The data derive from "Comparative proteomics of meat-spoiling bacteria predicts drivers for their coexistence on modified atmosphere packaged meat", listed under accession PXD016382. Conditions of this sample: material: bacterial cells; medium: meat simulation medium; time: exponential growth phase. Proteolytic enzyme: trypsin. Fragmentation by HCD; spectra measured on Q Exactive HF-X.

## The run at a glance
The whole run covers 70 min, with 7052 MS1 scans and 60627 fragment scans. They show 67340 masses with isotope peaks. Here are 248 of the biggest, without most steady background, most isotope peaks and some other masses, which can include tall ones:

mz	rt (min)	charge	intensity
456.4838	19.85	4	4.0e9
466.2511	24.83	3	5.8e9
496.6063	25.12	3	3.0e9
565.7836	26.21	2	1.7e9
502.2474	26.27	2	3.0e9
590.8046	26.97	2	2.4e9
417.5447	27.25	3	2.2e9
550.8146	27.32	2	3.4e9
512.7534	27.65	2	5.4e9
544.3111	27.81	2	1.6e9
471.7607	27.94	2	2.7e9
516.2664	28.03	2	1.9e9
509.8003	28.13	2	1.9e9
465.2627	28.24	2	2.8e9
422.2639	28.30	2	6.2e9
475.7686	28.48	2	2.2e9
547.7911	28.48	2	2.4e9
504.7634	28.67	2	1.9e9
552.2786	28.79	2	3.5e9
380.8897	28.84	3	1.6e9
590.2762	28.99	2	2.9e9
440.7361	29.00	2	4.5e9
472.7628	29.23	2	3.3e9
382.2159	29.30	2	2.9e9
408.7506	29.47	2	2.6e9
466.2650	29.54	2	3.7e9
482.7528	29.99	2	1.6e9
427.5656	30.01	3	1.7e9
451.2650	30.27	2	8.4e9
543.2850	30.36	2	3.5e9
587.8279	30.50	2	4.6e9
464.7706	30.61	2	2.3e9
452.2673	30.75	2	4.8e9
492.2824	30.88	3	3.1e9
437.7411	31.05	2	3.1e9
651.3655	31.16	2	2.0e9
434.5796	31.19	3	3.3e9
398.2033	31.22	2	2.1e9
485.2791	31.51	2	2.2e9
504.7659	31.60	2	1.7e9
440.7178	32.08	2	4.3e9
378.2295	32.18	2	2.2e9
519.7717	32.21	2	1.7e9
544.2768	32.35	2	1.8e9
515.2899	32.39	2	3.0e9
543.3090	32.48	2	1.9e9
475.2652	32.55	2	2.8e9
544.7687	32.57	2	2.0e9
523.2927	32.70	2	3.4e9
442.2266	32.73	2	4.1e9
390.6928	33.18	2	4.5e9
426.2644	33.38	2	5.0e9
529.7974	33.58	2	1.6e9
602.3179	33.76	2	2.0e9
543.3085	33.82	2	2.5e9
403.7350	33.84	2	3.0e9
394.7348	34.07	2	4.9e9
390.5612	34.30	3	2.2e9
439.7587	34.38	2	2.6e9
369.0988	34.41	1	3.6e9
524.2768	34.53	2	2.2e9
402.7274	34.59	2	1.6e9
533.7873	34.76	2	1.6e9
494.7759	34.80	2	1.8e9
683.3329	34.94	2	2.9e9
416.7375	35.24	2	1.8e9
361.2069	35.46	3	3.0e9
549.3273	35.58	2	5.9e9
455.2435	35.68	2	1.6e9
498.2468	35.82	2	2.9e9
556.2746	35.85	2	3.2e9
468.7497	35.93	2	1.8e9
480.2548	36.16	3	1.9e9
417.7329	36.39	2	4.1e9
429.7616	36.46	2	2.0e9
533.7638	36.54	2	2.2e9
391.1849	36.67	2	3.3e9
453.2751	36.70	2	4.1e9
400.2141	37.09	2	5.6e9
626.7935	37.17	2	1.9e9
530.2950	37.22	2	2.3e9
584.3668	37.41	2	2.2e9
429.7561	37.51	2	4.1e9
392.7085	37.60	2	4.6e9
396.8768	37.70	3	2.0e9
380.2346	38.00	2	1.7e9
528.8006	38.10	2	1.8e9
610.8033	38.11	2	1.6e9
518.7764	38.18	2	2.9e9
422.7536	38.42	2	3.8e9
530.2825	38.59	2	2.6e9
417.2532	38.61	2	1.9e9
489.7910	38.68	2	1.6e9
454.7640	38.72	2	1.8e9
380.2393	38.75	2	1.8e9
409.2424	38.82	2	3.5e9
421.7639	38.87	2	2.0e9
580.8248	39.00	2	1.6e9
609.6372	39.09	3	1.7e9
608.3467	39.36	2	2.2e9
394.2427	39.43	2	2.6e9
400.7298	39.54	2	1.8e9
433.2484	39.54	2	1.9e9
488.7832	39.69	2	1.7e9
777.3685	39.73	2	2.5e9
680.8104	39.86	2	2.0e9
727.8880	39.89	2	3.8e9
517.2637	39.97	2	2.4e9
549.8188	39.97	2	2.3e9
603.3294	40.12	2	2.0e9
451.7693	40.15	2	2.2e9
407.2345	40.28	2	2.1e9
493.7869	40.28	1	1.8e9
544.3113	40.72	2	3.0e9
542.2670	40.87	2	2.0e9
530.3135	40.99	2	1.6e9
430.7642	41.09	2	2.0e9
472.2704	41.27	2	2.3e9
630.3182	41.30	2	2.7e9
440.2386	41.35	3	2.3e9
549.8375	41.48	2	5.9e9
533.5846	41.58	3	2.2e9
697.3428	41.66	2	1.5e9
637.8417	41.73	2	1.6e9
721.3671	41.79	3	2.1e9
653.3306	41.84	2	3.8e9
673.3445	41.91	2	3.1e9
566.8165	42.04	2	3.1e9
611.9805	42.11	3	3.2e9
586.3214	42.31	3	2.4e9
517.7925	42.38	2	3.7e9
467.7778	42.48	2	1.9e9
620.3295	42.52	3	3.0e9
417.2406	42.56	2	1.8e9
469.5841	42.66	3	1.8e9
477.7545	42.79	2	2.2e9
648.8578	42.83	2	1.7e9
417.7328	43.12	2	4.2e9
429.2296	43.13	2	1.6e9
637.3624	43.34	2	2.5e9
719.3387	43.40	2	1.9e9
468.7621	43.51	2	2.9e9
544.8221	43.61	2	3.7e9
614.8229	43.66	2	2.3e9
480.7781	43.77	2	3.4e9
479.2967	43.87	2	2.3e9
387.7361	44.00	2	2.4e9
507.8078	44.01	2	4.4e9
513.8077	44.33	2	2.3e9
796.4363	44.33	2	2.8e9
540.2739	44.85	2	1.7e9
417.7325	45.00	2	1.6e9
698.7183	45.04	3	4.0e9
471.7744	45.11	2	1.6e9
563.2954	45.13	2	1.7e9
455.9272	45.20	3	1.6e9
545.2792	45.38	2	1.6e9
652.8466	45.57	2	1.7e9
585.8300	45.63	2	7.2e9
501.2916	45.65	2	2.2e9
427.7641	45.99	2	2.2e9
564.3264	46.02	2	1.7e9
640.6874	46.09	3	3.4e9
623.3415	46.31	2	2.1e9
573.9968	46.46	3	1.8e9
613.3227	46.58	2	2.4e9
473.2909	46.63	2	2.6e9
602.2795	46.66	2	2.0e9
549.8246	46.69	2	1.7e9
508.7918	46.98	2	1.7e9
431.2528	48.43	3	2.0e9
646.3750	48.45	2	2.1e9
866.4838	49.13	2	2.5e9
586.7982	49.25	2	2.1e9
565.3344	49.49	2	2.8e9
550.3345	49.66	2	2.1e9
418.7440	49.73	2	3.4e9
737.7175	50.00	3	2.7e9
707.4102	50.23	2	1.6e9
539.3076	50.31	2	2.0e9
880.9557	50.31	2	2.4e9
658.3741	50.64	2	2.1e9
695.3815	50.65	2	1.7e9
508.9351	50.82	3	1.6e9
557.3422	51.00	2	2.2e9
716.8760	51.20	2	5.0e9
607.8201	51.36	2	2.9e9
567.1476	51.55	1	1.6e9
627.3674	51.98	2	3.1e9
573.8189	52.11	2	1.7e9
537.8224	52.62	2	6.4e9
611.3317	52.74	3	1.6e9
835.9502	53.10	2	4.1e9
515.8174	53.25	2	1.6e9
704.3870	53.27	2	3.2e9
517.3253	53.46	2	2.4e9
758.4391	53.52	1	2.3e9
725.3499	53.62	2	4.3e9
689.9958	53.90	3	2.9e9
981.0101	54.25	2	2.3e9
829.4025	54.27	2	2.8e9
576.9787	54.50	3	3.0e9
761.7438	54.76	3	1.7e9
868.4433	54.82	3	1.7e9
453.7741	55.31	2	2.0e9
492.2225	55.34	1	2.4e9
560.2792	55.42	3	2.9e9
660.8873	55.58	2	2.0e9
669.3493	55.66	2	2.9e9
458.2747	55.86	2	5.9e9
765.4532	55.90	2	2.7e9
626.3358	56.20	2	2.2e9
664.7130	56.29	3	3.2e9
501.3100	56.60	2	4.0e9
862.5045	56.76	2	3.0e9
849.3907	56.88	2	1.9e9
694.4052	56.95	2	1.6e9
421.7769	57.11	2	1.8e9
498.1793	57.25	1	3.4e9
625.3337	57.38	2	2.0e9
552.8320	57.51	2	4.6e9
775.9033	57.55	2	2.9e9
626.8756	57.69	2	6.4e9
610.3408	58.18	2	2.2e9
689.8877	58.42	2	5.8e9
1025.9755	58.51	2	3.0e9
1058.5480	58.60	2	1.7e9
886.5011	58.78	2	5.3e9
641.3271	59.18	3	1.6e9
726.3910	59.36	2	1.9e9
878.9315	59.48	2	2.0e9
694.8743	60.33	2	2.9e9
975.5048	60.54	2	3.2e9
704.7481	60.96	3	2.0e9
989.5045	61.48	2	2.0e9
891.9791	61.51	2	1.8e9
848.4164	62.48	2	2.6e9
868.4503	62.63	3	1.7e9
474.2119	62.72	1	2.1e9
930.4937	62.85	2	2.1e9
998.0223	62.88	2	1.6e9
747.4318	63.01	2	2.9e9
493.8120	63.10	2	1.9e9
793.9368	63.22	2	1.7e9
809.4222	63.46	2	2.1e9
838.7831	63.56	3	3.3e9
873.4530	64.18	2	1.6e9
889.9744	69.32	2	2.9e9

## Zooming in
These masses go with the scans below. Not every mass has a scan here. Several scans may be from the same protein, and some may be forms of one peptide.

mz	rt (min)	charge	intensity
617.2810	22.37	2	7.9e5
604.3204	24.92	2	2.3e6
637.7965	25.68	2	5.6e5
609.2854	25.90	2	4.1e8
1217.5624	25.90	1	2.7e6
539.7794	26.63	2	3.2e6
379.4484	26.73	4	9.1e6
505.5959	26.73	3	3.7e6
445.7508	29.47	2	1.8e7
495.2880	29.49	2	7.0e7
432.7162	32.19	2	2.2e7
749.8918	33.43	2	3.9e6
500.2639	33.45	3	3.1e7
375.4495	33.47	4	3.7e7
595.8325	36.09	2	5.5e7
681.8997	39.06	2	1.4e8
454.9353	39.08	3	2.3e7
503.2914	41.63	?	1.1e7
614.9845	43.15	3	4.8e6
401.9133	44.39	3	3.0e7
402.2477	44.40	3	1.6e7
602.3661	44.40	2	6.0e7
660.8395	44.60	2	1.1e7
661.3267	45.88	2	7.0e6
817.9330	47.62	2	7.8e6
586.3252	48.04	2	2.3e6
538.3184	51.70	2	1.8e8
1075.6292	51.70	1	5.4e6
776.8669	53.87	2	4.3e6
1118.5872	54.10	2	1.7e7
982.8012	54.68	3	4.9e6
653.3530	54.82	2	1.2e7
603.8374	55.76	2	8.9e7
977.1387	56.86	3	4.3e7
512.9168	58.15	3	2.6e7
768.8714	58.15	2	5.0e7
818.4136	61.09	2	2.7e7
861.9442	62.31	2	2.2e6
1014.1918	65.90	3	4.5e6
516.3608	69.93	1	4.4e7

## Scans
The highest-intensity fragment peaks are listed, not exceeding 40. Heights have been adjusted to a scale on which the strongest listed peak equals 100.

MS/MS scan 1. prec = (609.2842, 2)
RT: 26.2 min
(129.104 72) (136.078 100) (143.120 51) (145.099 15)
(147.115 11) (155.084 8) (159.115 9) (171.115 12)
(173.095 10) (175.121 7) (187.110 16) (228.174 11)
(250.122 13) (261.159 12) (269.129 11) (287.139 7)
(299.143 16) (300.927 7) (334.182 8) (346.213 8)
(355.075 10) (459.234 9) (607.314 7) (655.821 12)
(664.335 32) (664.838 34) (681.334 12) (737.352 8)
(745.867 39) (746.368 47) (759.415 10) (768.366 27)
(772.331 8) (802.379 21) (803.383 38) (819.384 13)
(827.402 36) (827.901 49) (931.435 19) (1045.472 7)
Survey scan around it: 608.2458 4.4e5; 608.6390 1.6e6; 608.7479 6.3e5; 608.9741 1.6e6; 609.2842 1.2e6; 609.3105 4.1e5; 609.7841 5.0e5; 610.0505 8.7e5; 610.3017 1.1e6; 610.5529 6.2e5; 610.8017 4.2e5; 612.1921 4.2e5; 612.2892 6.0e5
Potential peptides:
- ATNYSSTTMNK | 0.99
Annotation:
ion	m/z
y1-H2O	129.104
imm(Y)	136.078
a2	145.099
y1	147.115
b2-H2O	155.084
b2	173.095
y2	261.159
b3-H2O	269.129
b3	287.139
y6	681.334
y7	768.366
y8	931.435
y9	1045.472

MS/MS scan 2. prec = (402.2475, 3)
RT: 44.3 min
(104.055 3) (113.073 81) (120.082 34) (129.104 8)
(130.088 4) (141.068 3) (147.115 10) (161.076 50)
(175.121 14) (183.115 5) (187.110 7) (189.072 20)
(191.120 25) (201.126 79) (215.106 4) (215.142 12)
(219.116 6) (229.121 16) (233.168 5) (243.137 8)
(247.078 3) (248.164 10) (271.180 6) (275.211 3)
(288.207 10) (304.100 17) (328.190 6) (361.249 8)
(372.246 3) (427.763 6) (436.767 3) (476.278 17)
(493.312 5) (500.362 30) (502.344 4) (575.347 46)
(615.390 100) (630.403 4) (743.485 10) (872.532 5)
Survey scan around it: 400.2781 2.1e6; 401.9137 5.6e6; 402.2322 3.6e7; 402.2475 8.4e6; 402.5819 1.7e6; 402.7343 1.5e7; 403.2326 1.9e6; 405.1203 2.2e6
Potential peptides:
- AFLELQNIKK as its M+1 isotope | 0.98
Annotation:
ion	m/z
imm(F)	120.082
y1-H2O	129.104
y1-NH3	130.088
y1	147.115
a2	191.120
b2	219.116
y2	275.211
y6^2	372.246
y7-H2O^2	427.763
y7^2	436.767
y8^2	493.312
y4	502.344
y5	630.403
y6	743.485
y7	872.532

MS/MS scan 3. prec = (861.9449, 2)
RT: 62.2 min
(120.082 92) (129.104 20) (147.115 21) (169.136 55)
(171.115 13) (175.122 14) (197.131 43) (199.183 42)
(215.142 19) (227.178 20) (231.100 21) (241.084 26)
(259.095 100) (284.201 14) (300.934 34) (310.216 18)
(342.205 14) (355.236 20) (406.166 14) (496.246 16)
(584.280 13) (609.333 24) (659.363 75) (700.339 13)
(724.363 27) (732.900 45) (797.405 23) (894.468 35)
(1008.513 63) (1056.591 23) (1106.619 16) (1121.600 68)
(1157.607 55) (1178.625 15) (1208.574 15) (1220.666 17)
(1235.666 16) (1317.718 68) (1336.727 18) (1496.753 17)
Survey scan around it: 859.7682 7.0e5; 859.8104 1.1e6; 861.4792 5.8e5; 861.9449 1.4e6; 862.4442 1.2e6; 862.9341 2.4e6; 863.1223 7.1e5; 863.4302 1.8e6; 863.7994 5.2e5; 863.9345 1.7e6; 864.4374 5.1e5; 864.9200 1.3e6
Potential peptides:
- EEFPVLNGIDLSFDK | 0.99
Annotation:
ion	m/z
imm(F)	120.082
y1-H2O	129.104
y1	147.115
internal PV-CO	169.136
internal GI	171.115
internal PV	197.131
a2	231.100
b2-H2O	241.084
b2	259.095
internal PVL	310.216
internal IDL	342.205
b3	406.166
y4	496.246
b5-H2O	584.280
y5	609.333
y12^2	659.363
y6	724.363
y13^2	732.900
y8	894.468
y9	1008.513
y10	1121.600
y11	1220.666
y12	1317.718

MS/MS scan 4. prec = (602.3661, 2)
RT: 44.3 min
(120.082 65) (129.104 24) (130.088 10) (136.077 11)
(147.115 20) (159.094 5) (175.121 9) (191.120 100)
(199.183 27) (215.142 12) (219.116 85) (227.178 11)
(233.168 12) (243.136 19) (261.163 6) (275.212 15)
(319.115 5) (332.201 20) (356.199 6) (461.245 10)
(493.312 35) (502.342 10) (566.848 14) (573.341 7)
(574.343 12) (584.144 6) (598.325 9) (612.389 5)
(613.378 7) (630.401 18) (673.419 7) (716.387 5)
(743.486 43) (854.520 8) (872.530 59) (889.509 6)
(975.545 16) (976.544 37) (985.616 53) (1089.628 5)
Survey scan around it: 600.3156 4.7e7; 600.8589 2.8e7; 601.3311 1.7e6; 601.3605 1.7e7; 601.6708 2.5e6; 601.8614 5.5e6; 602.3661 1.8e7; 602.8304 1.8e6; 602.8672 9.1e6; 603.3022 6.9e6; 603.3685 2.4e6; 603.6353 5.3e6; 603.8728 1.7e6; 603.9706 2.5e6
Potential peptides:
- AFLELQNIKK | 0.99
Annotation:
ion	m/z
imm(F)	120.082
y1-H2O	129.104
y1-NH3	130.088
y1	147.115
a2	191.120
internal LE-CO	215.142
b2	219.116
internal FL-CO	233.168
internal LE	243.136
internal FL	261.163
y2	275.212
b3	332.201
internal LQN	356.199
b4	461.245
y8^2	493.312
y4	502.342
y9^2	566.848
y5-NH3	613.378
y5	630.401
y6	743.486
y7-H2O	854.520
y7	872.530
y8	985.616

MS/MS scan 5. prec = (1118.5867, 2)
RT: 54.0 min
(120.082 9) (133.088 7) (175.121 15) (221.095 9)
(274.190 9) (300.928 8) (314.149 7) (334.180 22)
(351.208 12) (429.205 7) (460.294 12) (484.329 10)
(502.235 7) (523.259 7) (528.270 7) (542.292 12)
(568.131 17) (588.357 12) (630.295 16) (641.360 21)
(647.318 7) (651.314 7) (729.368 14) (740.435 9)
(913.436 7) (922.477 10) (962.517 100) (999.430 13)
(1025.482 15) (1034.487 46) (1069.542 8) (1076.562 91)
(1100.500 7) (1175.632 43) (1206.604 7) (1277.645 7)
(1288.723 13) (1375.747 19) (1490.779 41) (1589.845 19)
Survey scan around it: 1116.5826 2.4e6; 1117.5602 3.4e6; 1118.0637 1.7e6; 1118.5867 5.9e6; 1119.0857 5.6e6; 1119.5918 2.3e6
Potential peptides:
- GYIANQVDSLVNPNYQSVVR | 0.99
Annotation:
ion	m/z
y1	175.121
b2	221.095
y2	274.190
internal ANQ	314.149
b3	334.180
y4	460.294
b5-NH3	502.235
y5	588.357
b6-NH3	630.295
b6	647.318
b7-NH3	729.368
y8	962.517
y9	1076.562
y10	1175.632
y11	1288.723
y12	1375.747
y13	1490.779
y14	1589.845

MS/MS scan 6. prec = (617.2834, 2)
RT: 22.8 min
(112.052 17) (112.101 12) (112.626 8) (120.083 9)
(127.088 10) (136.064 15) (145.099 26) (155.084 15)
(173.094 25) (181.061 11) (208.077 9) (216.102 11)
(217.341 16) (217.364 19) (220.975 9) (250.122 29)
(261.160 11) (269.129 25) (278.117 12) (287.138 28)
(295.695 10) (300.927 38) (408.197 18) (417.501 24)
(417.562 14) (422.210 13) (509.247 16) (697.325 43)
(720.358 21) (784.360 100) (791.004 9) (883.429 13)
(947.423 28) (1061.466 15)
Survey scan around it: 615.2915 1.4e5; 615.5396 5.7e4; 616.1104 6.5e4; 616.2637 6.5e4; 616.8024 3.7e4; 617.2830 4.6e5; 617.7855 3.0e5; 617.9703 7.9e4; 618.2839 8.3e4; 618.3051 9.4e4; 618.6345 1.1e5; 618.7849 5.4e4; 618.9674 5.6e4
Relative to scan 1, this peptide measures about 16.00 Da heavier. The peaks in common include scan 1's b2, b3 and y2. Moved by the same mass: that scan's y6 to 697.325, y7 to 784.360, y8 to 947.423, y9 to 1061.466.
Potential peptides:
- ATNYSSTTM[+15.9949]NK | 0.99
Annotation:
ion	m/z
a2	145.099
b2-H2O	155.084
b2	173.094
internal TN	216.102
internal NY-CO	250.122
y2	261.160
b3-H2O	269.129
internal NY	278.117
b3	287.138
y3	408.197
y4	509.247
y6	697.325
y7-CH4SO	720.358
y7	784.360
y8-CH4SO	883.429
y8	947.423
y9	1061.466

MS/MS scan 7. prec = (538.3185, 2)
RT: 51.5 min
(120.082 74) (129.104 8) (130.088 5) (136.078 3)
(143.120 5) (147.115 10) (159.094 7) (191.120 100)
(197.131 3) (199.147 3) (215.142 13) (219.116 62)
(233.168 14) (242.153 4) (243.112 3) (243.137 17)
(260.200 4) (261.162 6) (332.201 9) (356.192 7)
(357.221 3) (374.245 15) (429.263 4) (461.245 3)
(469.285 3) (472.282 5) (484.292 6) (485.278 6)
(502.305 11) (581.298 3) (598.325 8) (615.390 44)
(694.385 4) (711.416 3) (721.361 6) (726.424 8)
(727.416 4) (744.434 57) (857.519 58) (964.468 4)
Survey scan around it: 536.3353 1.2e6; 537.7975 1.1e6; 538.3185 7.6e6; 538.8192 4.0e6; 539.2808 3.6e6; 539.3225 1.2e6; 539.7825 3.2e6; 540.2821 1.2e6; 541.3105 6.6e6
Relative to scan 4, the neutral mass is about 128.10 Da lighter. Recurring here: that scan's b2, b3, b4 and y1. Shifted by that mass: that scan's y4 to 374.245 (y3 here), y5 to 502.305 (y4 here), y6 to 615.390 (y5 here), y7 to 744.434 (y6 here), y8 to 857.519 (y7 here).
Potential peptides:
- AFLELQNIK | 0.99
Annotation:
ion	m/z
imm(F)	120.082
y1-H2O	129.104
y1-NH3	130.088
y1	147.115
a2	191.120
internal LE-CO	215.142
b2	219.116
internal FL-CO	233.168
internal LQ	242.153
internal QN	243.112
internal LE	243.137
y2	260.200
internal FL	261.162
b3	332.201
y3-NH3	357.221
y3	374.245
y7^2	429.263
b4	461.245
internal LQNI	469.285
y4-H2O	484.292
y4-NH3	485.278
y4	502.305
y5	615.390
y6-H2O	726.424
y6	744.434
y7	857.519

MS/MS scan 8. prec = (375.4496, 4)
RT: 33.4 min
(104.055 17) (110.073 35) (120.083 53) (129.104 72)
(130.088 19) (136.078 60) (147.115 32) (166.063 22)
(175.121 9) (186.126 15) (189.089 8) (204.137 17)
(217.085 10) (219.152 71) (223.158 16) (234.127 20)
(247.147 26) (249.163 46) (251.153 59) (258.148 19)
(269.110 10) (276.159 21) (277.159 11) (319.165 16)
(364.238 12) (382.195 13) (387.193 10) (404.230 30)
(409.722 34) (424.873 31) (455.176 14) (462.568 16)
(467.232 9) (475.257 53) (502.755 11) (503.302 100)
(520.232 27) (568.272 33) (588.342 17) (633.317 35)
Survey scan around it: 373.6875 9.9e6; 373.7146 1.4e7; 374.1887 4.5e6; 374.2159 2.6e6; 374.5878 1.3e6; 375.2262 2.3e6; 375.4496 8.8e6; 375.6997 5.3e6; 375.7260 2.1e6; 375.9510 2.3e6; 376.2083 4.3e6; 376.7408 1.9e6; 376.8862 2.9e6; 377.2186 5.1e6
Potential peptides:
- ILHMADGKIDEEK | 0.99
Annotation:
ion	m/z
imm(M)	104.055
imm(H)	110.073
y1-H2O	129.104
y1-NH3	130.088
y1	147.115
y2-H2O	258.148
y2	276.159
b3	364.238
internal LHM	382.195
y3-H2O	387.193
y7^2	409.722
y11^3	424.873
internal HMAD	455.176
y12^3	462.568
y8^2	467.232
y9^2	502.755
y4	520.232
y10^2	568.272
y5	633.317

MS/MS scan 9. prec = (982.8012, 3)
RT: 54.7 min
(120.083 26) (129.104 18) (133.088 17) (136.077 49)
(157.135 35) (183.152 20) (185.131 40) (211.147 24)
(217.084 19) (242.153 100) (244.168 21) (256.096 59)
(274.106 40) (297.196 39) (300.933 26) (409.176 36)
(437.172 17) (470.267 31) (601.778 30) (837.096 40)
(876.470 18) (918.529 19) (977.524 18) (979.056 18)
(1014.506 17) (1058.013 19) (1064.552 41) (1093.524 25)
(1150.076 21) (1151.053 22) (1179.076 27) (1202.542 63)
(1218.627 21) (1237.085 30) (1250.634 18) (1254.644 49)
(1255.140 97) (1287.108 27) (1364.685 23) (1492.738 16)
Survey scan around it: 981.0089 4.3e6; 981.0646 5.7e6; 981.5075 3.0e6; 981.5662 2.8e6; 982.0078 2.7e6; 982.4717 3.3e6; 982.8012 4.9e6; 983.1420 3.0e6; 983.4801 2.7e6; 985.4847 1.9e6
Potential peptides:
- IAGMTDGGQSGAM[+15.9949]FIQNWSTMQNDLKK as its M+1 isotope | 0.80
- IAGMTDGGQ[+0.9840]SGAM[+15.9949]FIQNWSTMQNDLKK | 0.10
Deamidation and a 13C precursor both add about 1 Da.
Annotation (top candidate):
ion	m/z
imm(F)	120.083
y1-H2O	129.104
a2	157.135
b2	185.131
b3	242.153
internal TDG-H2O	256.096
internal TDG	274.106
y7	876.470
y8	977.524
y17^2	1014.506
y18^2	1058.013
y9	1064.552
y21^2	1179.076
y10	1250.634
y23^2	1287.108
y11	1364.685
y12	1492.738

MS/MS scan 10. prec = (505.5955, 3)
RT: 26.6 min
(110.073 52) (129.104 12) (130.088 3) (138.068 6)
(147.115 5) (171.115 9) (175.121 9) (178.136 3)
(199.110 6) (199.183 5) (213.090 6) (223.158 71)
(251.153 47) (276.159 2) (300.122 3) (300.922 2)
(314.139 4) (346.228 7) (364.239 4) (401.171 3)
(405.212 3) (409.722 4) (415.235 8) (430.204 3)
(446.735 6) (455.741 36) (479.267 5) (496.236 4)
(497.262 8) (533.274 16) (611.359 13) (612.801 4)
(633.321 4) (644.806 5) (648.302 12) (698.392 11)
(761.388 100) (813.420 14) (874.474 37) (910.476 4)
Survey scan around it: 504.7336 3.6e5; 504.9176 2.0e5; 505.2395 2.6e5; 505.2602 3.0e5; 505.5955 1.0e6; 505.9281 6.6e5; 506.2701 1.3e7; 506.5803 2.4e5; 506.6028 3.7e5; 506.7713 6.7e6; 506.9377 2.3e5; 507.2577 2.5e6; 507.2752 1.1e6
Compared with scan 8, the neutral mass is about 16.00 Da heavier. The peaks in common include that scan's b3, y1, y2, y5 and y7^2. Shifted by that mass, divided by the ion's charge: that scan's y11^3 to 430.204.
Potential peptides:
- ILHM[+15.9949]ADGKIDEEK | 0.99
Annotation:
ion	m/z
imm(H)	110.073
y1-H2O	129.104
y1-NH3	130.088
y1	147.115
a2	199.183
y2	276.159
b3-H2O	346.228
b3	364.239
y7^2	409.722
y11^3	430.204
y11-CH4SO^2	612.801
y5	633.321
y11^2	644.806
Another precursor seems to contribute: TPDSPVGPNK, charge 2, m/z 506.27; its peaks: b2 199.110, b3 314.139, b4 401.171, y4 415.235, y6 611.359, y7 698.392, y8 813.420, y9 910.476

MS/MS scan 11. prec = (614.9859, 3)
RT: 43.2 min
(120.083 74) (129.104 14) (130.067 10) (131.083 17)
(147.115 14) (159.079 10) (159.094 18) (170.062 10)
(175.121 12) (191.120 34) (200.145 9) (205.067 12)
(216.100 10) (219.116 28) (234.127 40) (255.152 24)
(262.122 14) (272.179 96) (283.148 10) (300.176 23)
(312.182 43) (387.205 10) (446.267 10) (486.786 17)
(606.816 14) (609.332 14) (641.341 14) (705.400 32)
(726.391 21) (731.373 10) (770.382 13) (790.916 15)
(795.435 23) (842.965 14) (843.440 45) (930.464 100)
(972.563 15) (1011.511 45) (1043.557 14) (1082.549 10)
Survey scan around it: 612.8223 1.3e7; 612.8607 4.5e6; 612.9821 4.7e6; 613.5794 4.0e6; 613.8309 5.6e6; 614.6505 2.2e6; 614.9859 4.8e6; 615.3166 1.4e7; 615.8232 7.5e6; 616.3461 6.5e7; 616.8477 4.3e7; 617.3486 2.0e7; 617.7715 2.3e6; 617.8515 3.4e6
Potential peptides:
- NFEGIVEVNGDKLDHR as its M+1 isotope | 0.90
Annotation:
ion	m/z
imm(F)	120.083
y1	175.121
a2	234.127
b2	262.122
y2	312.182
y11^2	641.341
y13^2	726.391
y14^2	790.916

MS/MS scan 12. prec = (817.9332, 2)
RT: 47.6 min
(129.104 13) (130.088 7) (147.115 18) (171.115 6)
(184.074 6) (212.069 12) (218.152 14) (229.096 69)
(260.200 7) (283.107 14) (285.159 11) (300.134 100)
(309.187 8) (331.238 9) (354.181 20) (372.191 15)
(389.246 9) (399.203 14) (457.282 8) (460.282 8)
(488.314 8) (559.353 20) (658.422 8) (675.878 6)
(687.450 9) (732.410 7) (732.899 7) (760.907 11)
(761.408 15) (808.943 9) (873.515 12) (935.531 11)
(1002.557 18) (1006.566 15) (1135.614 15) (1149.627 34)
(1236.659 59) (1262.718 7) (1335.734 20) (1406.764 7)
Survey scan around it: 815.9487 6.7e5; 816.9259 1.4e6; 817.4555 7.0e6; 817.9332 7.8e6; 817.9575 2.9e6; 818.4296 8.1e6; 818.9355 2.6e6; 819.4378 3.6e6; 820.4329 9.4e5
Potential peptides:
- NNAVTEANYVAVEIK | 0.99
Annotation:
ion	m/z
y1-H2O	129.104
y1-NH3	130.088
y1	147.115
b2-NH3	212.069
b2	229.096
y2	260.200
b3-NH3	283.107
b3	300.134
y3	389.246
b4	399.203
y4	488.314
y5	559.353
y6	658.422
y14^2	760.907
y14^2 isotope	761.408
y8	935.531
y9	1006.566
y10	1135.614
y11	1236.659
y12	1335.734
y13	1406.764
Another precursor seems to contribute: IGNSLFEADKVELAK, charge 2, m/z 817.45; its peaks: b2 171.115, y2 218.152, b3 285.159, y3 331.238, b4 372.191, y4 460.282, y6 687.450, y8 873.515, y9 1002.557, y10 1149.627, y11 1262.718

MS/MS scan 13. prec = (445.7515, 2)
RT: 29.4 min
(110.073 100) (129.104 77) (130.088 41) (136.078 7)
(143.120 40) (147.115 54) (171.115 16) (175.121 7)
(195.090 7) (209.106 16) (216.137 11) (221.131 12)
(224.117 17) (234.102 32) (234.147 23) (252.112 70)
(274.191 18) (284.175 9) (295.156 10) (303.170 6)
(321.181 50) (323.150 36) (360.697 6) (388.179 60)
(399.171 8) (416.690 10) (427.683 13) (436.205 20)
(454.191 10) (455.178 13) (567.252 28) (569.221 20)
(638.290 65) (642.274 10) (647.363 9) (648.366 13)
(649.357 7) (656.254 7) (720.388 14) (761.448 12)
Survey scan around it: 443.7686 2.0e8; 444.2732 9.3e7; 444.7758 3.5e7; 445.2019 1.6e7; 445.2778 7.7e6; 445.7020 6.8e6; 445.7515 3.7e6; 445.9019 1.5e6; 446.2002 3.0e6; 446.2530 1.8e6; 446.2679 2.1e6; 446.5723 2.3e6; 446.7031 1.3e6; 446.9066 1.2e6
Potential peptides: no peptide assigned

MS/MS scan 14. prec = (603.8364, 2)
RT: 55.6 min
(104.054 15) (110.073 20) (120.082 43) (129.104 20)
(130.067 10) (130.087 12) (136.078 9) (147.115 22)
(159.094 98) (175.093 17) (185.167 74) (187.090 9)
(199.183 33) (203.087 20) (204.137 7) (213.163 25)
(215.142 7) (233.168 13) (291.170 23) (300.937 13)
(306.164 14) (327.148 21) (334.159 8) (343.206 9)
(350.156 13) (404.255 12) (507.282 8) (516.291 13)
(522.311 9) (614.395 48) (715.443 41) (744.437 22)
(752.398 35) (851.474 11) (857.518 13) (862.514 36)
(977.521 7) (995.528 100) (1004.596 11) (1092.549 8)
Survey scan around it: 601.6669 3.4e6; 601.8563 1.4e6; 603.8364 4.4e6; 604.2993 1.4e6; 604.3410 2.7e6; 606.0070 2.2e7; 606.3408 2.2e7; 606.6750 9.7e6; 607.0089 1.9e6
Against scan 7, the neutral mass is about 131.04 Da heavier. Shared peaks include that scan's y1, y6 and y7. Moved by the same mass: that scan's b2 to 350.156 (b3 here).
Potential peptides:
- MAFLELQNIK | 0.90
Annotation:
ion	m/z
imm(M)	104.054
imm(F)	120.082
y1-H2O	129.104
y1-NH3	130.087
y1	147.115
a2	175.093
b2	203.087
b3	350.156
y6	744.437
y7	857.518
y8	1004.596

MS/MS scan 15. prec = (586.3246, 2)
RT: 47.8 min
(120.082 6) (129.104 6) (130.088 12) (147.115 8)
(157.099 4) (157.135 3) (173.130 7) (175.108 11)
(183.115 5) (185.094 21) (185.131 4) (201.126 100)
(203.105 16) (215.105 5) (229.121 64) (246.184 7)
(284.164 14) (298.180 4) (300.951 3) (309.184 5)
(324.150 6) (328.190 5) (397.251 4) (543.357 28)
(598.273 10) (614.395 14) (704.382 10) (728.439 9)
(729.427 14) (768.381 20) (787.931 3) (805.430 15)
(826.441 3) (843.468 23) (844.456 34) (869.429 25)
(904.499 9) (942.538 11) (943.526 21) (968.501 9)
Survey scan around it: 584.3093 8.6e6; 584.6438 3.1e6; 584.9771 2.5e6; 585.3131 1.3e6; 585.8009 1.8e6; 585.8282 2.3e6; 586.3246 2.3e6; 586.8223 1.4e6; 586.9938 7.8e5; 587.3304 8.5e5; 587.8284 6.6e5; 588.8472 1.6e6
Potential peptides: no reliable match

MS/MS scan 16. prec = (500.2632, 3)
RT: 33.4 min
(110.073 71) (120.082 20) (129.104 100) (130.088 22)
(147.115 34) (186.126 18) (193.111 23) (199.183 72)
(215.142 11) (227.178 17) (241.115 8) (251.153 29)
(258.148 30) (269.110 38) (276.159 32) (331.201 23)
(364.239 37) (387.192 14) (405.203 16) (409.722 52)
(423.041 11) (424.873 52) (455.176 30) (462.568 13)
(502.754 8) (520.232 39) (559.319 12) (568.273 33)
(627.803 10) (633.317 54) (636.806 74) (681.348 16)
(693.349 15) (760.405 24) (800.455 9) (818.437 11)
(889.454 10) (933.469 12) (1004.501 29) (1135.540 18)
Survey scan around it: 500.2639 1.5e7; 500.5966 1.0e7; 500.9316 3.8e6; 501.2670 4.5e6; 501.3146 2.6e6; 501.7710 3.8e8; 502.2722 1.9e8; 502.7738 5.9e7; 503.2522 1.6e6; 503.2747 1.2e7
Same neutral mass as scan 8, in a different charge state and at about the same time. Recurring here: scan 8's y2, y4, y5, y7^2, y9^2, y10^2, y11^3 and y12^3.
Potential peptides:
- ILHMADGKIDEEK | 0.99
Annotation:
ion	m/z
imm(H)	110.073
y1-H2O	129.104
y1-NH3	130.088
y1	147.115
internal GK	186.126
a2	199.183
b2	227.178
internal HM-CO	241.115
internal LH	251.153
y2-H2O	258.148
internal HM	269.110
y2	276.159
b3	364.239
y3-H2O	387.192
y3	405.203
y7^2	409.722
y11^3	424.873
internal HMAD	455.176
y12^3	462.568
y9^2	502.754
y4	520.232
y10^2	568.273
y11-H2O^2	627.803
y5	633.317
y11^2	636.806
b6	681.348
y12^2	693.349
y7	818.437
y8	933.469
y9	1004.501
y10	1135.540

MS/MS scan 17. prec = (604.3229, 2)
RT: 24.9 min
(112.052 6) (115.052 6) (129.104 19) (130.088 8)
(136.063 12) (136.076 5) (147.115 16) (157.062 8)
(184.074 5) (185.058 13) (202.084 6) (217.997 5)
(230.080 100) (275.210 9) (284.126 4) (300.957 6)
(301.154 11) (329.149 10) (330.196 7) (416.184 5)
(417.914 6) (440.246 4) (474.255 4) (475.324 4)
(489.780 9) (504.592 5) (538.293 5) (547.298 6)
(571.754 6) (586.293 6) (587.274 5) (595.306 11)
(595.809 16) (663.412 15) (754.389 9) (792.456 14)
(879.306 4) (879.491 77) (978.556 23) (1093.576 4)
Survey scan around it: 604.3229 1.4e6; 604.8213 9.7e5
Potential peptides:
- NN[+0.9840]VSESTSIKK | 0.90
- N[+0.9840]NVSESTSIKK | 0.10
Too few site-determining ions to place the modification firmly.
Annotation (top candidate):
ion	m/z
y1-H2O	129.104
y1-NH3	130.088
y1	147.115
a2	202.084
b2	230.080
y2	275.210
a3	301.154
b3	329.149
b4	416.184
y8^2	440.246
y4	475.324
y9^2	489.780
y10-H2O^2	538.293
y10^2	547.298
prec-H2O^2	595.306
prec-NH3^2	595.809
y6	663.412
y7	792.456
y8	879.491
y9	978.556
y10	1093.576

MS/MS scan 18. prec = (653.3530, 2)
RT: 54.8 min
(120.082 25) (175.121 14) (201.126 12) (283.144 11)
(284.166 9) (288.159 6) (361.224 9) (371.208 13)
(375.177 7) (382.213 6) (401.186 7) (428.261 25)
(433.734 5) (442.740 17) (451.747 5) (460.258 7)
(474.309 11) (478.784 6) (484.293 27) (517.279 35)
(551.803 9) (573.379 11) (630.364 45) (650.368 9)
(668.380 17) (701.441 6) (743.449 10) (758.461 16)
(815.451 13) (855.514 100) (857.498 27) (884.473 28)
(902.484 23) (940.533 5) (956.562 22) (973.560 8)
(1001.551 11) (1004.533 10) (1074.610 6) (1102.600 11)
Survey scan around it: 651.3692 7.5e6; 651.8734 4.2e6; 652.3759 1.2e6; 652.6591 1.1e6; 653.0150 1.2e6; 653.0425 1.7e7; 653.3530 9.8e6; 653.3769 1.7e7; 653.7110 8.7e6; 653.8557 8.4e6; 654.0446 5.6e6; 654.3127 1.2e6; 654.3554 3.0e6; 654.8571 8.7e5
Potential peptides:
- STLM[+15.9949]NIIGGLDR | 0.99
Annotation:
ion	m/z
y1	175.121
b3-H2O	284.166
internal LM[+15.9949]N	375.177
y4	460.258
y5	517.279
y6	630.364
y7	743.449
y8	857.498
y9-CH4SO	940.533
y9	1004.533
Another precursor seems to contribute: RVDIPSFSVTPGQVISVR, charge 3, m/z 653.04; its peaks: y3 361.224, b3 371.208, y4 474.309, b4 484.293, y5 573.379, b6 668.380, y6 701.441, y7 758.461, b7 815.451, y8 855.514, b8 902.484, y9 956.562, b9 1001.551, b10 1102.600

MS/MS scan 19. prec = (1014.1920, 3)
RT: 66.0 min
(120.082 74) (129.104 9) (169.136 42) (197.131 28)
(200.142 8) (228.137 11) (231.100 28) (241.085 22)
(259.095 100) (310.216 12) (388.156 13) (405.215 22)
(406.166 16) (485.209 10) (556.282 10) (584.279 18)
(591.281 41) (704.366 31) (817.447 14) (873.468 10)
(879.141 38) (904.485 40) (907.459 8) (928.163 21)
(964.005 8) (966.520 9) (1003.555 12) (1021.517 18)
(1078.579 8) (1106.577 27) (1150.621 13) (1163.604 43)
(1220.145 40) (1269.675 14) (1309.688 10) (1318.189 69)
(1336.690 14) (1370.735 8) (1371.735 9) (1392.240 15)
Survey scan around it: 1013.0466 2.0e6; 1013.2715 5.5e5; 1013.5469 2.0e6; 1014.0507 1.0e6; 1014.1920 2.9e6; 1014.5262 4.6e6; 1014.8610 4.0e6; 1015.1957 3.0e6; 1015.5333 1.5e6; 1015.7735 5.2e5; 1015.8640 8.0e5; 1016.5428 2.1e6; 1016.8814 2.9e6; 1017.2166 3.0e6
Compared with scan 3, the neutral mass is about 1317.68 Da heavier. The peaks in common include scan 3's b2 and b3. Moved by the same mass, divided by the ion's charge: scan 3's y12^2 to 1318.189 (y26^2 here).
Potential peptides:
- EEFPVLNGIDLSFDKGEFVSILGESGGGK | 0.99
Annotation:
ion	m/z
imm(F)	120.082
y1-H2O	129.104
internal PV-CO	169.136
internal PV	197.131
internal LN-CO	200.142
internal LN	228.137
a2	231.100
b2-H2O	241.085
b2	259.095
internal PVL	310.216
b3-H2O	388.156
y5	405.215
b3	406.166
b4-H2O	485.209
b5-H2O	584.279
y7	591.281
y8	704.366
y9	817.447
y26^3	879.141
y10	904.485
y18^2	907.459
y27^3	928.163
y19^2	964.005
y11	1003.555
y20^2	1021.517
y22^2	1106.577
y12	1150.621
y23^2	1163.604
y24^2	1220.145
y25^2	1269.675
y26-NH3^2	1309.688
y26^2	1318.189
y14	1336.690

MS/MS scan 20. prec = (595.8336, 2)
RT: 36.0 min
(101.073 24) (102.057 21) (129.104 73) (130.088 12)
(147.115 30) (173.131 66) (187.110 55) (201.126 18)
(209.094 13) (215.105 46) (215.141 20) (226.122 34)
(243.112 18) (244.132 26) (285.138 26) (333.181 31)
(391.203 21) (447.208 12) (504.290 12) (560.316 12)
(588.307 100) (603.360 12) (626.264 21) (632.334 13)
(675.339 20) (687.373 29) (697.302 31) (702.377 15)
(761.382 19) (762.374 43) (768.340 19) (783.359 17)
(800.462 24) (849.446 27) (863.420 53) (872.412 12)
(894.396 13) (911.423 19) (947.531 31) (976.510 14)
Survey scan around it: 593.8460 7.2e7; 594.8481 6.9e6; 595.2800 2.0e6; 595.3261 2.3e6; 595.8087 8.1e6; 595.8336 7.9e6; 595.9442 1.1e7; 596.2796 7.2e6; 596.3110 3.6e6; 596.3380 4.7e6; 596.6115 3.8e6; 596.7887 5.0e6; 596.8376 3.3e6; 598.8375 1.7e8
Potential peptides:
- DKFLVPENTK | 0.99
Annotation:
ion	m/z
imm(E)	102.057
y1-H2O	129.104
y1-NH3	130.088
y1	147.115
b2-H2O	226.122
b2	244.132
b3	391.203
b4	504.290
y5	588.307
b5	603.360
y6	687.373
y7	800.462
y8	947.531
Another precursor seems to contribute: HFPDEAAEQEDEGAIK, charge 3, m/z 595.94; its peaks: b2 285.138, b5 626.264, y6 632.334, b6 697.302, y7 761.382, b7 768.340

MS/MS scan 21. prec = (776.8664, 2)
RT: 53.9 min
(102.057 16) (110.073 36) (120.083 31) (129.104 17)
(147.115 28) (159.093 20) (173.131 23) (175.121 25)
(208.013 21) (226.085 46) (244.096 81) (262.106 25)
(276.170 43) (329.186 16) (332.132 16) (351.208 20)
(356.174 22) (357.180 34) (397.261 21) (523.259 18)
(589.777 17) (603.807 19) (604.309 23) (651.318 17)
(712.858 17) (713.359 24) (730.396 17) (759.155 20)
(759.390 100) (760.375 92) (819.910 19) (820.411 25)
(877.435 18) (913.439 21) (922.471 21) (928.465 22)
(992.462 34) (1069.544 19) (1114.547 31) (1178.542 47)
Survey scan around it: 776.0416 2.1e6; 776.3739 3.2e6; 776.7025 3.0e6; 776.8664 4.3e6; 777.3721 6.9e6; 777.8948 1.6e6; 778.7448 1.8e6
Potential peptides:
- SSSIWDM[+15.9949]AFDHLK | 0.99
Annotation:
ion	m/z
imm(H)	110.073
imm(F)	120.083
y1-H2O	129.104
y1	147.115
imm(W)	159.093
b3-H2O	244.096
b3	262.106
b4-H2O	357.180
y3	397.261
y9^2	589.777
y6	730.396
y7	877.435
y8-CH4SO	928.465
y8	992.462
y9-CH4SO	1114.547
y9	1178.542

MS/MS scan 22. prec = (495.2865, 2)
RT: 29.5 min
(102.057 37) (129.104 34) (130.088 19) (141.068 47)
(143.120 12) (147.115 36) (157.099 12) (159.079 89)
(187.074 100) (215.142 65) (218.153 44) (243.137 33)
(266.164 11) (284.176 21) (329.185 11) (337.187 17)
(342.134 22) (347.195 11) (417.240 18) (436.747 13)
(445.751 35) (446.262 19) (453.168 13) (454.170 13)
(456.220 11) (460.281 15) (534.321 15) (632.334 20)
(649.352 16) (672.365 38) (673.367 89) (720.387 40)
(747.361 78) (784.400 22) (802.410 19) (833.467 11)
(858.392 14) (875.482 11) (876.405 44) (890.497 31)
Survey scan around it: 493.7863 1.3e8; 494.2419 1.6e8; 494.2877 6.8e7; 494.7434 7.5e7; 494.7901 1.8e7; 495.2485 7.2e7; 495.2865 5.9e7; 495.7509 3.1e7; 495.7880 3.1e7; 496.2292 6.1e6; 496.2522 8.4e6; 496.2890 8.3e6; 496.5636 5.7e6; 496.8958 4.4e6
Potential peptides:
- VGLADHLHK | 0.99
Annotation:
ion	m/z
a2	129.104
y1-NH3	130.088
y1	147.115
b2	157.099
y2-H2O	266.164
y2	284.176
y7^2	417.240
y8-H2O^2	436.747
y8^2	445.751
y4	534.321
y5	649.352
y6	720.387
y7	833.467
y8	890.497

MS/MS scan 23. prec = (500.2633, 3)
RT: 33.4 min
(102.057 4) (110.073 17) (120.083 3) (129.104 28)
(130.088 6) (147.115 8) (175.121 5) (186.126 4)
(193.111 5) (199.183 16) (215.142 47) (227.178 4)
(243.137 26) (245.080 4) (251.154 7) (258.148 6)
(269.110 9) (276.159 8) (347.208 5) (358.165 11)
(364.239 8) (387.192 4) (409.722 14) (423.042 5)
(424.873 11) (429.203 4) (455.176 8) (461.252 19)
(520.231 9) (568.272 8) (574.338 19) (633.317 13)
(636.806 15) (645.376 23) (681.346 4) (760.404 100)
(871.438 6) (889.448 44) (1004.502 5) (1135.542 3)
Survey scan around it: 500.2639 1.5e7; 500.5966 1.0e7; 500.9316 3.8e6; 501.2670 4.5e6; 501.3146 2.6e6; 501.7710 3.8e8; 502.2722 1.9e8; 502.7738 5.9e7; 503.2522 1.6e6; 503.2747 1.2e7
Same precursor as scan 16 and at about the same time. Recurring here: that scan's y4, y5, y7^2, y9, y10, y10^2, y11^2 and y11^3.
Potential peptides:
- ILHMADGKIDEEK | 0.99
Annotation:
ion	m/z
imm(E)	102.057
imm(H)	110.073
y1-H2O	129.104
y1-NH3	130.088
y1	147.115
a2	199.183
b2	227.178
y2-H2O	258.148
y2	276.159
internal IDE	358.165
b3	364.239
y3-H2O	387.192
y7^2	409.722
y11^3	424.873
internal HMAD	455.176
y4	520.231
y10^2	568.272
y5	633.317
y11^2	636.806
b6	681.346
y9	1004.502
y10	1135.542

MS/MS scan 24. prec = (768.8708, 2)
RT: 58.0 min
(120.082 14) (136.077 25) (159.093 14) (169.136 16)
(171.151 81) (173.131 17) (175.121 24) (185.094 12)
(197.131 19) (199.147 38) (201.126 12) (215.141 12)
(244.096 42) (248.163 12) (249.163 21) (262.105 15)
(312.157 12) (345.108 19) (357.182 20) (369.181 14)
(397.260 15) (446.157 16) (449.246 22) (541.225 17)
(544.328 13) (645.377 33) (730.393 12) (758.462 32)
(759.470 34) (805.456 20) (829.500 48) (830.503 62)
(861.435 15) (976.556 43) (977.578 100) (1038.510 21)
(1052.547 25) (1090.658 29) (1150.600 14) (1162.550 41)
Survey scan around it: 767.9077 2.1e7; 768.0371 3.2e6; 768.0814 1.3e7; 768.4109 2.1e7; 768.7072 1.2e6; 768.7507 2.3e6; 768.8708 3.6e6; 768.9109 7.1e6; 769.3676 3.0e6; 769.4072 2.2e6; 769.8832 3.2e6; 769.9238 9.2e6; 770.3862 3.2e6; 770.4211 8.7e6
Relative to scan 21, the neutral mass is about 15.99 Da lighter. Recurring here: scan 21's b3, y3 and y6. Moved by the same mass: scan 21's y7 to 861.435, y9 to 1162.550.
Potential peptides:
- SSSIWDMAFDHLK | 0.90
Annotation:
ion	m/z
imm(F)	120.082
imm(W)	159.093
b3-H2O	244.096
b3	262.105
b4-H2O	357.182
y3	397.260
y6	730.393
y7	861.435
y9	1162.550
Another precursor seems to contribute: GGDDTLFALTNGVVR, charge 2, m/z 767.91; its peaks: y1 175.121, b4 345.108, b5 446.157, y5 544.328, y6 645.377, y7 758.462, y8 829.500

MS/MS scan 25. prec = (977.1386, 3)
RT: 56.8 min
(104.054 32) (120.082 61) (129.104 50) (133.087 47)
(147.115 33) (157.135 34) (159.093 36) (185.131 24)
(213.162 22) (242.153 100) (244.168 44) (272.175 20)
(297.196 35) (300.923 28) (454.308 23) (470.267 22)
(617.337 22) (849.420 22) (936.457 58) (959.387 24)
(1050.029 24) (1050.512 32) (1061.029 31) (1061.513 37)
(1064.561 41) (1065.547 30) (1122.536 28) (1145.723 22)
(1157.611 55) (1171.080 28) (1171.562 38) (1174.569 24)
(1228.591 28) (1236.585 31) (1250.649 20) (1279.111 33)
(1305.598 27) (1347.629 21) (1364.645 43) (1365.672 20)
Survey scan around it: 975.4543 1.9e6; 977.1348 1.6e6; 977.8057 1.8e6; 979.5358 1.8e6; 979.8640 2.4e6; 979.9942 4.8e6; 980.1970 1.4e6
Potential peptides:
- IAGMTDGGQSGAMFIQNWSTMQNDLKK | 0.90
Annotation:
ion	m/z
imm(M)	104.054
imm(F)	120.082
y1-H2O	129.104
y1	147.115
a2	157.135
imm(W)	159.093
b2	185.131
b3	242.153
y18^2	1050.029
y9	1064.561
y21^2	1171.080
y22^2	1228.591
y10	1250.649
y23^2	1279.111
y25-NH3^2	1364.645

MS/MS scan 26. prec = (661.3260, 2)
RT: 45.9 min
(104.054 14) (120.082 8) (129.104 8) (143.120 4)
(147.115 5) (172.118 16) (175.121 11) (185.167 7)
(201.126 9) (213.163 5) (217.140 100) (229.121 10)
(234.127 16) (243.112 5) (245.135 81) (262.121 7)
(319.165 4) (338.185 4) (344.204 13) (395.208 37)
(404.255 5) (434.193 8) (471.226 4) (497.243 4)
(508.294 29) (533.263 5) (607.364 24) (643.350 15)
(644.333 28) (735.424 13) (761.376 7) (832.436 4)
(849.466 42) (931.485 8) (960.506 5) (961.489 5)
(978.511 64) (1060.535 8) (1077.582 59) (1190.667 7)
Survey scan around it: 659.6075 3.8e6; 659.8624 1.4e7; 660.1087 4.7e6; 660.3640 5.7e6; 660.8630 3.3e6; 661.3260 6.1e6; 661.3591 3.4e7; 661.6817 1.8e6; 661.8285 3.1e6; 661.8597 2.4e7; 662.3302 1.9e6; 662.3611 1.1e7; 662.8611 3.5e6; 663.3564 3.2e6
Potential peptides:
- NFEGIVEVN[+0.9840]GDK | 0.90
Annotation:
ion	m/z
imm(F)	120.082
y1-H2O	129.104
y1	147.115
a2	234.127
b2	262.121
y3	319.165
y4	434.193
y5	533.263
y7	761.376
y9	931.485
y10	1060.535

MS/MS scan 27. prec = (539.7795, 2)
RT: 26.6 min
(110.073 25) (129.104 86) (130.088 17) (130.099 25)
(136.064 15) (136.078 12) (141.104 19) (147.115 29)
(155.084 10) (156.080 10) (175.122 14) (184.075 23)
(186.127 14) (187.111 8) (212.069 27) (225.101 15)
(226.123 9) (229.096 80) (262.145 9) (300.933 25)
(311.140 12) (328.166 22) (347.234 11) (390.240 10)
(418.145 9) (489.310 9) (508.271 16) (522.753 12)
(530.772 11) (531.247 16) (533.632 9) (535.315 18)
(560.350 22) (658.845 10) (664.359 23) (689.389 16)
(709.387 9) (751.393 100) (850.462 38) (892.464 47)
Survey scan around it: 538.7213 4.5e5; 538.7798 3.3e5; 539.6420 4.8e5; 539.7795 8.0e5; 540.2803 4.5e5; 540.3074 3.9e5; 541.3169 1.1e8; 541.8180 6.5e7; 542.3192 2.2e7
Potential peptides:
- NNVSESTSIK | 0.99
Annotation:
ion	m/z
y1-H2O	129.104
y1-NH3	130.088
y1	147.115
internal VS	187.111
b2-NH3	212.069
b2	229.096
b3-NH3	311.140
b3	328.166
y3	347.234
prec-H2O^2	530.772
y5	535.315
y6	664.359
y7	751.393
y8	850.462

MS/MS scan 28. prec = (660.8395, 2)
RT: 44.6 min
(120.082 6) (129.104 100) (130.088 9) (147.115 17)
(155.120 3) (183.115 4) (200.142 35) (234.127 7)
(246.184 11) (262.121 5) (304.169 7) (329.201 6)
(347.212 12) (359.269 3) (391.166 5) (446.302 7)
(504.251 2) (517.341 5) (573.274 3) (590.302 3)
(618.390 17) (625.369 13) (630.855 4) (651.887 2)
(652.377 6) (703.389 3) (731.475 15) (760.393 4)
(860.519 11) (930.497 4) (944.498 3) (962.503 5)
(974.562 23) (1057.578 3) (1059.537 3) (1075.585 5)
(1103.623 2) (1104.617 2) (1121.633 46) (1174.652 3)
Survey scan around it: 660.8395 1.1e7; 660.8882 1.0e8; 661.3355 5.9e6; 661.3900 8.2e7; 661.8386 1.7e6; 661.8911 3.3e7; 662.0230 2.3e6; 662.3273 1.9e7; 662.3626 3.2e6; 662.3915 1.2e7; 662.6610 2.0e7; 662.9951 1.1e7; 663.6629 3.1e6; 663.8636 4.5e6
Against scan 26, this peptide measures about 0.97 Da lighter. The peaks in common include scan 26's b2 and y1. Moved by the same mass: that scan's y7 to 760.393, y9 to 930.497.
Potential peptides:
- NFEGIVEVNGDK | 0.90
Annotation:
ion	m/z
imm(F)	120.082
y1-H2O	129.104
y1-NH3	130.088
y1	147.115
a2	234.127
b2	262.121
b3	391.166
y7	760.393
y9	930.497
y10	1059.537
Another precursor seems to contribute: AKFNEITASLVK, charge 2, m/z 660.88; its peaks: b2 200.142, y2 246.184, b3 347.212, y3 359.269, y4 446.302, y5 517.341, b5 590.302, y6 618.390, b6 703.389, y7 731.475, y8 860.519, b9 962.503, y9 974.562, b10 1075.585, y10 1121.633

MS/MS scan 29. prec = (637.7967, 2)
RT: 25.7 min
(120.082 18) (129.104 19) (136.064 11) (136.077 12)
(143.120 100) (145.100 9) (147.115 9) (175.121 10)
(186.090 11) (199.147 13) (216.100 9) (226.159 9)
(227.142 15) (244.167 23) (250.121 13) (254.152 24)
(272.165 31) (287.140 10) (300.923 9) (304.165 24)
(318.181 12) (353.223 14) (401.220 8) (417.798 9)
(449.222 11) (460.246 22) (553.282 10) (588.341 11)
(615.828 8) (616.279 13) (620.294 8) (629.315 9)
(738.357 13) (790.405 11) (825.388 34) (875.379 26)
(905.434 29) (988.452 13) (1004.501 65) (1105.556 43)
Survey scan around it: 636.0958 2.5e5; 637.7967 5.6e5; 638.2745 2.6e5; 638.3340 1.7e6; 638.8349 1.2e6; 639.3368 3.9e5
Potential peptides:
- ATNYSSTTM[+57.0215]NK | 0.30
Annotation:
ion	m/z
y1-H2O	129.104
imm(Y)	136.077
a2	145.100
y1	147.115
b3	287.140
y3	449.222
y6	738.357
y7	825.388
y8	988.452

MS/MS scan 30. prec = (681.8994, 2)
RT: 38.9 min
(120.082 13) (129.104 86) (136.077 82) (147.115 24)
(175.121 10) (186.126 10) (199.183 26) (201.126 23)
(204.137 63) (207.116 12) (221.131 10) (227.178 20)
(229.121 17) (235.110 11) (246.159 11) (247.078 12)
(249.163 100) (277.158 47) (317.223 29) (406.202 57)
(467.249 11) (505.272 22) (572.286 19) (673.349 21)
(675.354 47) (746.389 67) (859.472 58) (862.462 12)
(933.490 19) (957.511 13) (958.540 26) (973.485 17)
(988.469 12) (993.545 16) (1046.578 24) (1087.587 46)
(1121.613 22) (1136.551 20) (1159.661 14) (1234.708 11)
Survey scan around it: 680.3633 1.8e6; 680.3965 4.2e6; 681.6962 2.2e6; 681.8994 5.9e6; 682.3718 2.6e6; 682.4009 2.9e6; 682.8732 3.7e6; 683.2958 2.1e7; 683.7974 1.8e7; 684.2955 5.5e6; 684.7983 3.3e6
Potential peptides:
- KIQSNYQALIGK | 0.99
Annotation:
ion	m/z
y1-H2O	129.104
imm(Y)	136.077
y1	147.115
y2-H2O	186.126
y2	204.137
y3	317.223
b8^2	467.249
b8	933.490
y9	993.545
b9	1046.578
y10	1121.613
b10	1159.661
Another precursor seems to contribute: YIEVIAGQNQTK, charge 2, m/z 682.37; its peaks: b2 277.158, b3 406.202, b4 505.272, y6 675.354, y7 746.389, y8 859.472, y9 958.540, y10 1087.587

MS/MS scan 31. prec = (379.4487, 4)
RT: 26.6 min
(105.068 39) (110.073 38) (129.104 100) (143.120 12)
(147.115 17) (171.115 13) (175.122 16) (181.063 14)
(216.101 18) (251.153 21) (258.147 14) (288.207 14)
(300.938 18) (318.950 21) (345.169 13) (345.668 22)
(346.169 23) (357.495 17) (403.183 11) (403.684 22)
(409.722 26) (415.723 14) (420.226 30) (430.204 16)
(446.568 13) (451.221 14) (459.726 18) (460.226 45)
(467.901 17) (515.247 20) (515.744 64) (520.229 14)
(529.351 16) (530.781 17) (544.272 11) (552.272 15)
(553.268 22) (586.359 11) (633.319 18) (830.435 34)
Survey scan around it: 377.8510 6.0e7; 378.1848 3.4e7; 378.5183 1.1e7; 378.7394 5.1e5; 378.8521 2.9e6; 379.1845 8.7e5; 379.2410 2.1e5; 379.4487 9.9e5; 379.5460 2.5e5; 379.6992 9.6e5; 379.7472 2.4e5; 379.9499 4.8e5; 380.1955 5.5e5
The same neutral mass as scan 10, in a different charge state and at about the same time. The peaks in common include scan 10's y1, y5, y7^2 and y11^3.
Potential peptides:
- ILHM[+15.9949]ADGKIDEEK | 0.99
Annotation:
ion	m/z
imm(H)	110.073
y1-H2O	129.104
y1	147.115
y2-H2O	258.147
y7^2	409.722
y11^3	430.204
y12^3	467.901
y4	520.229
y5	633.319

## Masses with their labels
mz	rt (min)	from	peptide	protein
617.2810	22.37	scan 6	ATNYSSTTM[+15.9949]NK	ATP-binding cassette domain-containing protein (A0AB35FXN7)
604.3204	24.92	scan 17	NN[+0.9840]VSESTSIKK (site uncertain)	Cell wall anchor protein (A0AB35FZJ3)
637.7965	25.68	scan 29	ATNYSSTTM[+57.0215]NK (only a guess)	ATP-binding cassette domain-containing protein (A0AB35FXN7), if the peptide is right
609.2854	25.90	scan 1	ATNYSSTTMNK	ATP-binding cassette domain-containing protein (A0AB35FXN7)
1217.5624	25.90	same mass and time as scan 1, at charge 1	ATNYSSTTMNK	ATP-binding cassette domain-containing protein (A0AB35FXN7)
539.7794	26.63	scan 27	NNVSESTSIK	Cell wall anchor protein (A0AB35FZJ3)
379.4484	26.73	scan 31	ILHM[+15.9949]ADGKIDEEK	ATP-binding cassette domain-containing protein (A0AB35FXN7)
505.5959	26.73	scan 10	ILHM[+15.9949]ADGKIDEEK	ATP-binding cassette domain-containing protein (A0AB35FXN7)
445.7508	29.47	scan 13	unknown	-
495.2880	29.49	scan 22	VGLADHLHK	ATP-binding cassette domain-containing protein (A0AB35FXN7)
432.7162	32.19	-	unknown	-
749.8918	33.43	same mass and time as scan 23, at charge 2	ILHMADGKIDEEK	ATP-binding cassette domain-containing protein (A0AB35FXN7)
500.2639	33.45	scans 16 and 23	ILHMADGKIDEEK	ATP-binding cassette domain-containing protein (A0AB35FXN7)
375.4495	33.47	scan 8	ILHMADGKIDEEK	ATP-binding cassette domain-containing protein (A0AB35FXN7)
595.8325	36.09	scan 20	DKFLVPENTK	ATP-binding cassette domain-containing protein (A0AB35FXN7)
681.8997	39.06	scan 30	KIQSNYQALIGK	ATP-binding cassette domain-containing protein (A0AB35FXN7)
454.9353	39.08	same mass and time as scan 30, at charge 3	KIQSNYQALIGK	ATP-binding cassette domain-containing protein (A0AB35FXN7)
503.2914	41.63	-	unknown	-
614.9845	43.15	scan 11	NFEGIVEVNGDKLDHR as its M+1 isotope	ATP-binding cassette domain-containing protein (A0AB35FXN7)
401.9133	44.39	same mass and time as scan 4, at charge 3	AFLELQNIKK	ATP-binding cassette domain-containing protein (A0AB35FXN7)
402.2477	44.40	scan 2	AFLELQNIKK as its M+1 isotope	ATP-binding cassette domain-containing protein (A0AB35FXN7)
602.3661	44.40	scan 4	AFLELQNIKK	ATP-binding cassette domain-containing protein (A0AB35FXN7)
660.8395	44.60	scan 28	NFEGIVEVNGDK	ATP-binding cassette domain-containing protein (A0AB35FXN7)
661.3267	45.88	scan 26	NFEGIVEVN[+0.9840]GDK	ATP-binding cassette domain-containing protein (A0AB35FXN7)
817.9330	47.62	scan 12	NNAVTEANYVAVEIK	ATP-binding cassette domain-containing protein (A0AB35FXN7)
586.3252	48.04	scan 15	unknown	-
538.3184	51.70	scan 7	AFLELQNIK	ATP-binding cassette domain-containing protein (A0AB35FXN7)
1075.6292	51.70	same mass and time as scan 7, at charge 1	AFLELQNIK	ATP-binding cassette domain-containing protein (A0AB35FXN7)
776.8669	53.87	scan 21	SSSIWDM[+15.9949]AFDHLK	ATP-binding cassette domain-containing protein (A0AB35FXN7)
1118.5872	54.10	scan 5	GYIANQVDSLVNPNYQSVVR	ATP-binding cassette domain-containing protein (A0AB35FXN7)
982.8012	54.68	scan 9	IAGMTDGGQSGAM[+15.9949]FIQNWSTMQNDLKK as its M+1 isotope (uncertain)	ATP-binding cassette domain-containing protein (A0AB35FXN7)
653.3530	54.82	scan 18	STLM[+15.9949]NIIGGLDR	ATP-binding cassette domain-containing protein (A0AB35FXN7)
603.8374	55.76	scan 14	MAFLELQNIK	ATP-binding cassette domain-containing protein (A0AB35FXN7)
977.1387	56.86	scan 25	IAGMTDGGQSGAMFIQNWSTMQNDLKK	ATP-binding cassette domain-containing protein (A0AB35FXN7)
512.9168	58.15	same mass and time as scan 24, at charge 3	SSSIWDMAFDHLK	ATP-binding cassette domain-containing protein (A0AB35FXN7)
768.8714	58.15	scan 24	SSSIWDMAFDHLK	ATP-binding cassette domain-containing protein (A0AB35FXN7)
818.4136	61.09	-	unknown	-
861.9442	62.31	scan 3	EEFPVLNGIDLSFDK	ATP-binding cassette domain-containing protein (A0AB35FXN7)
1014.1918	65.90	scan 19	EEFPVLNGIDLSFDKGEFVSILGESGGGK	ATP-binding cassette domain-containing protein (A0AB35FXN7)
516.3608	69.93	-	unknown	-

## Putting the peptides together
- Scans 1, 2, 3, 4, 5, 6, 7, 8, 9, 10, 11, 12, 14, 16, 18, 19, 20, 21, 22, 23, 24, 25, 26, 28, 30 and 31: 17 peptides of ATP-binding cassette domain-containing protein (KII88_01770, A0AB35FXN7). These scans cover residues 1-11, 18-74, 131-139, 212-224, 228-237, 246-258, 290-309, 331-341, 411-422 and 446-487 of its 660 residues. Scan 29 may belong here too.
- Scans 17 and 27: 2 peptides of Cell wall anchor protein (KII88_04545, A0AB35FZJ3). These scans cover residues 43-53 of its 214 residues.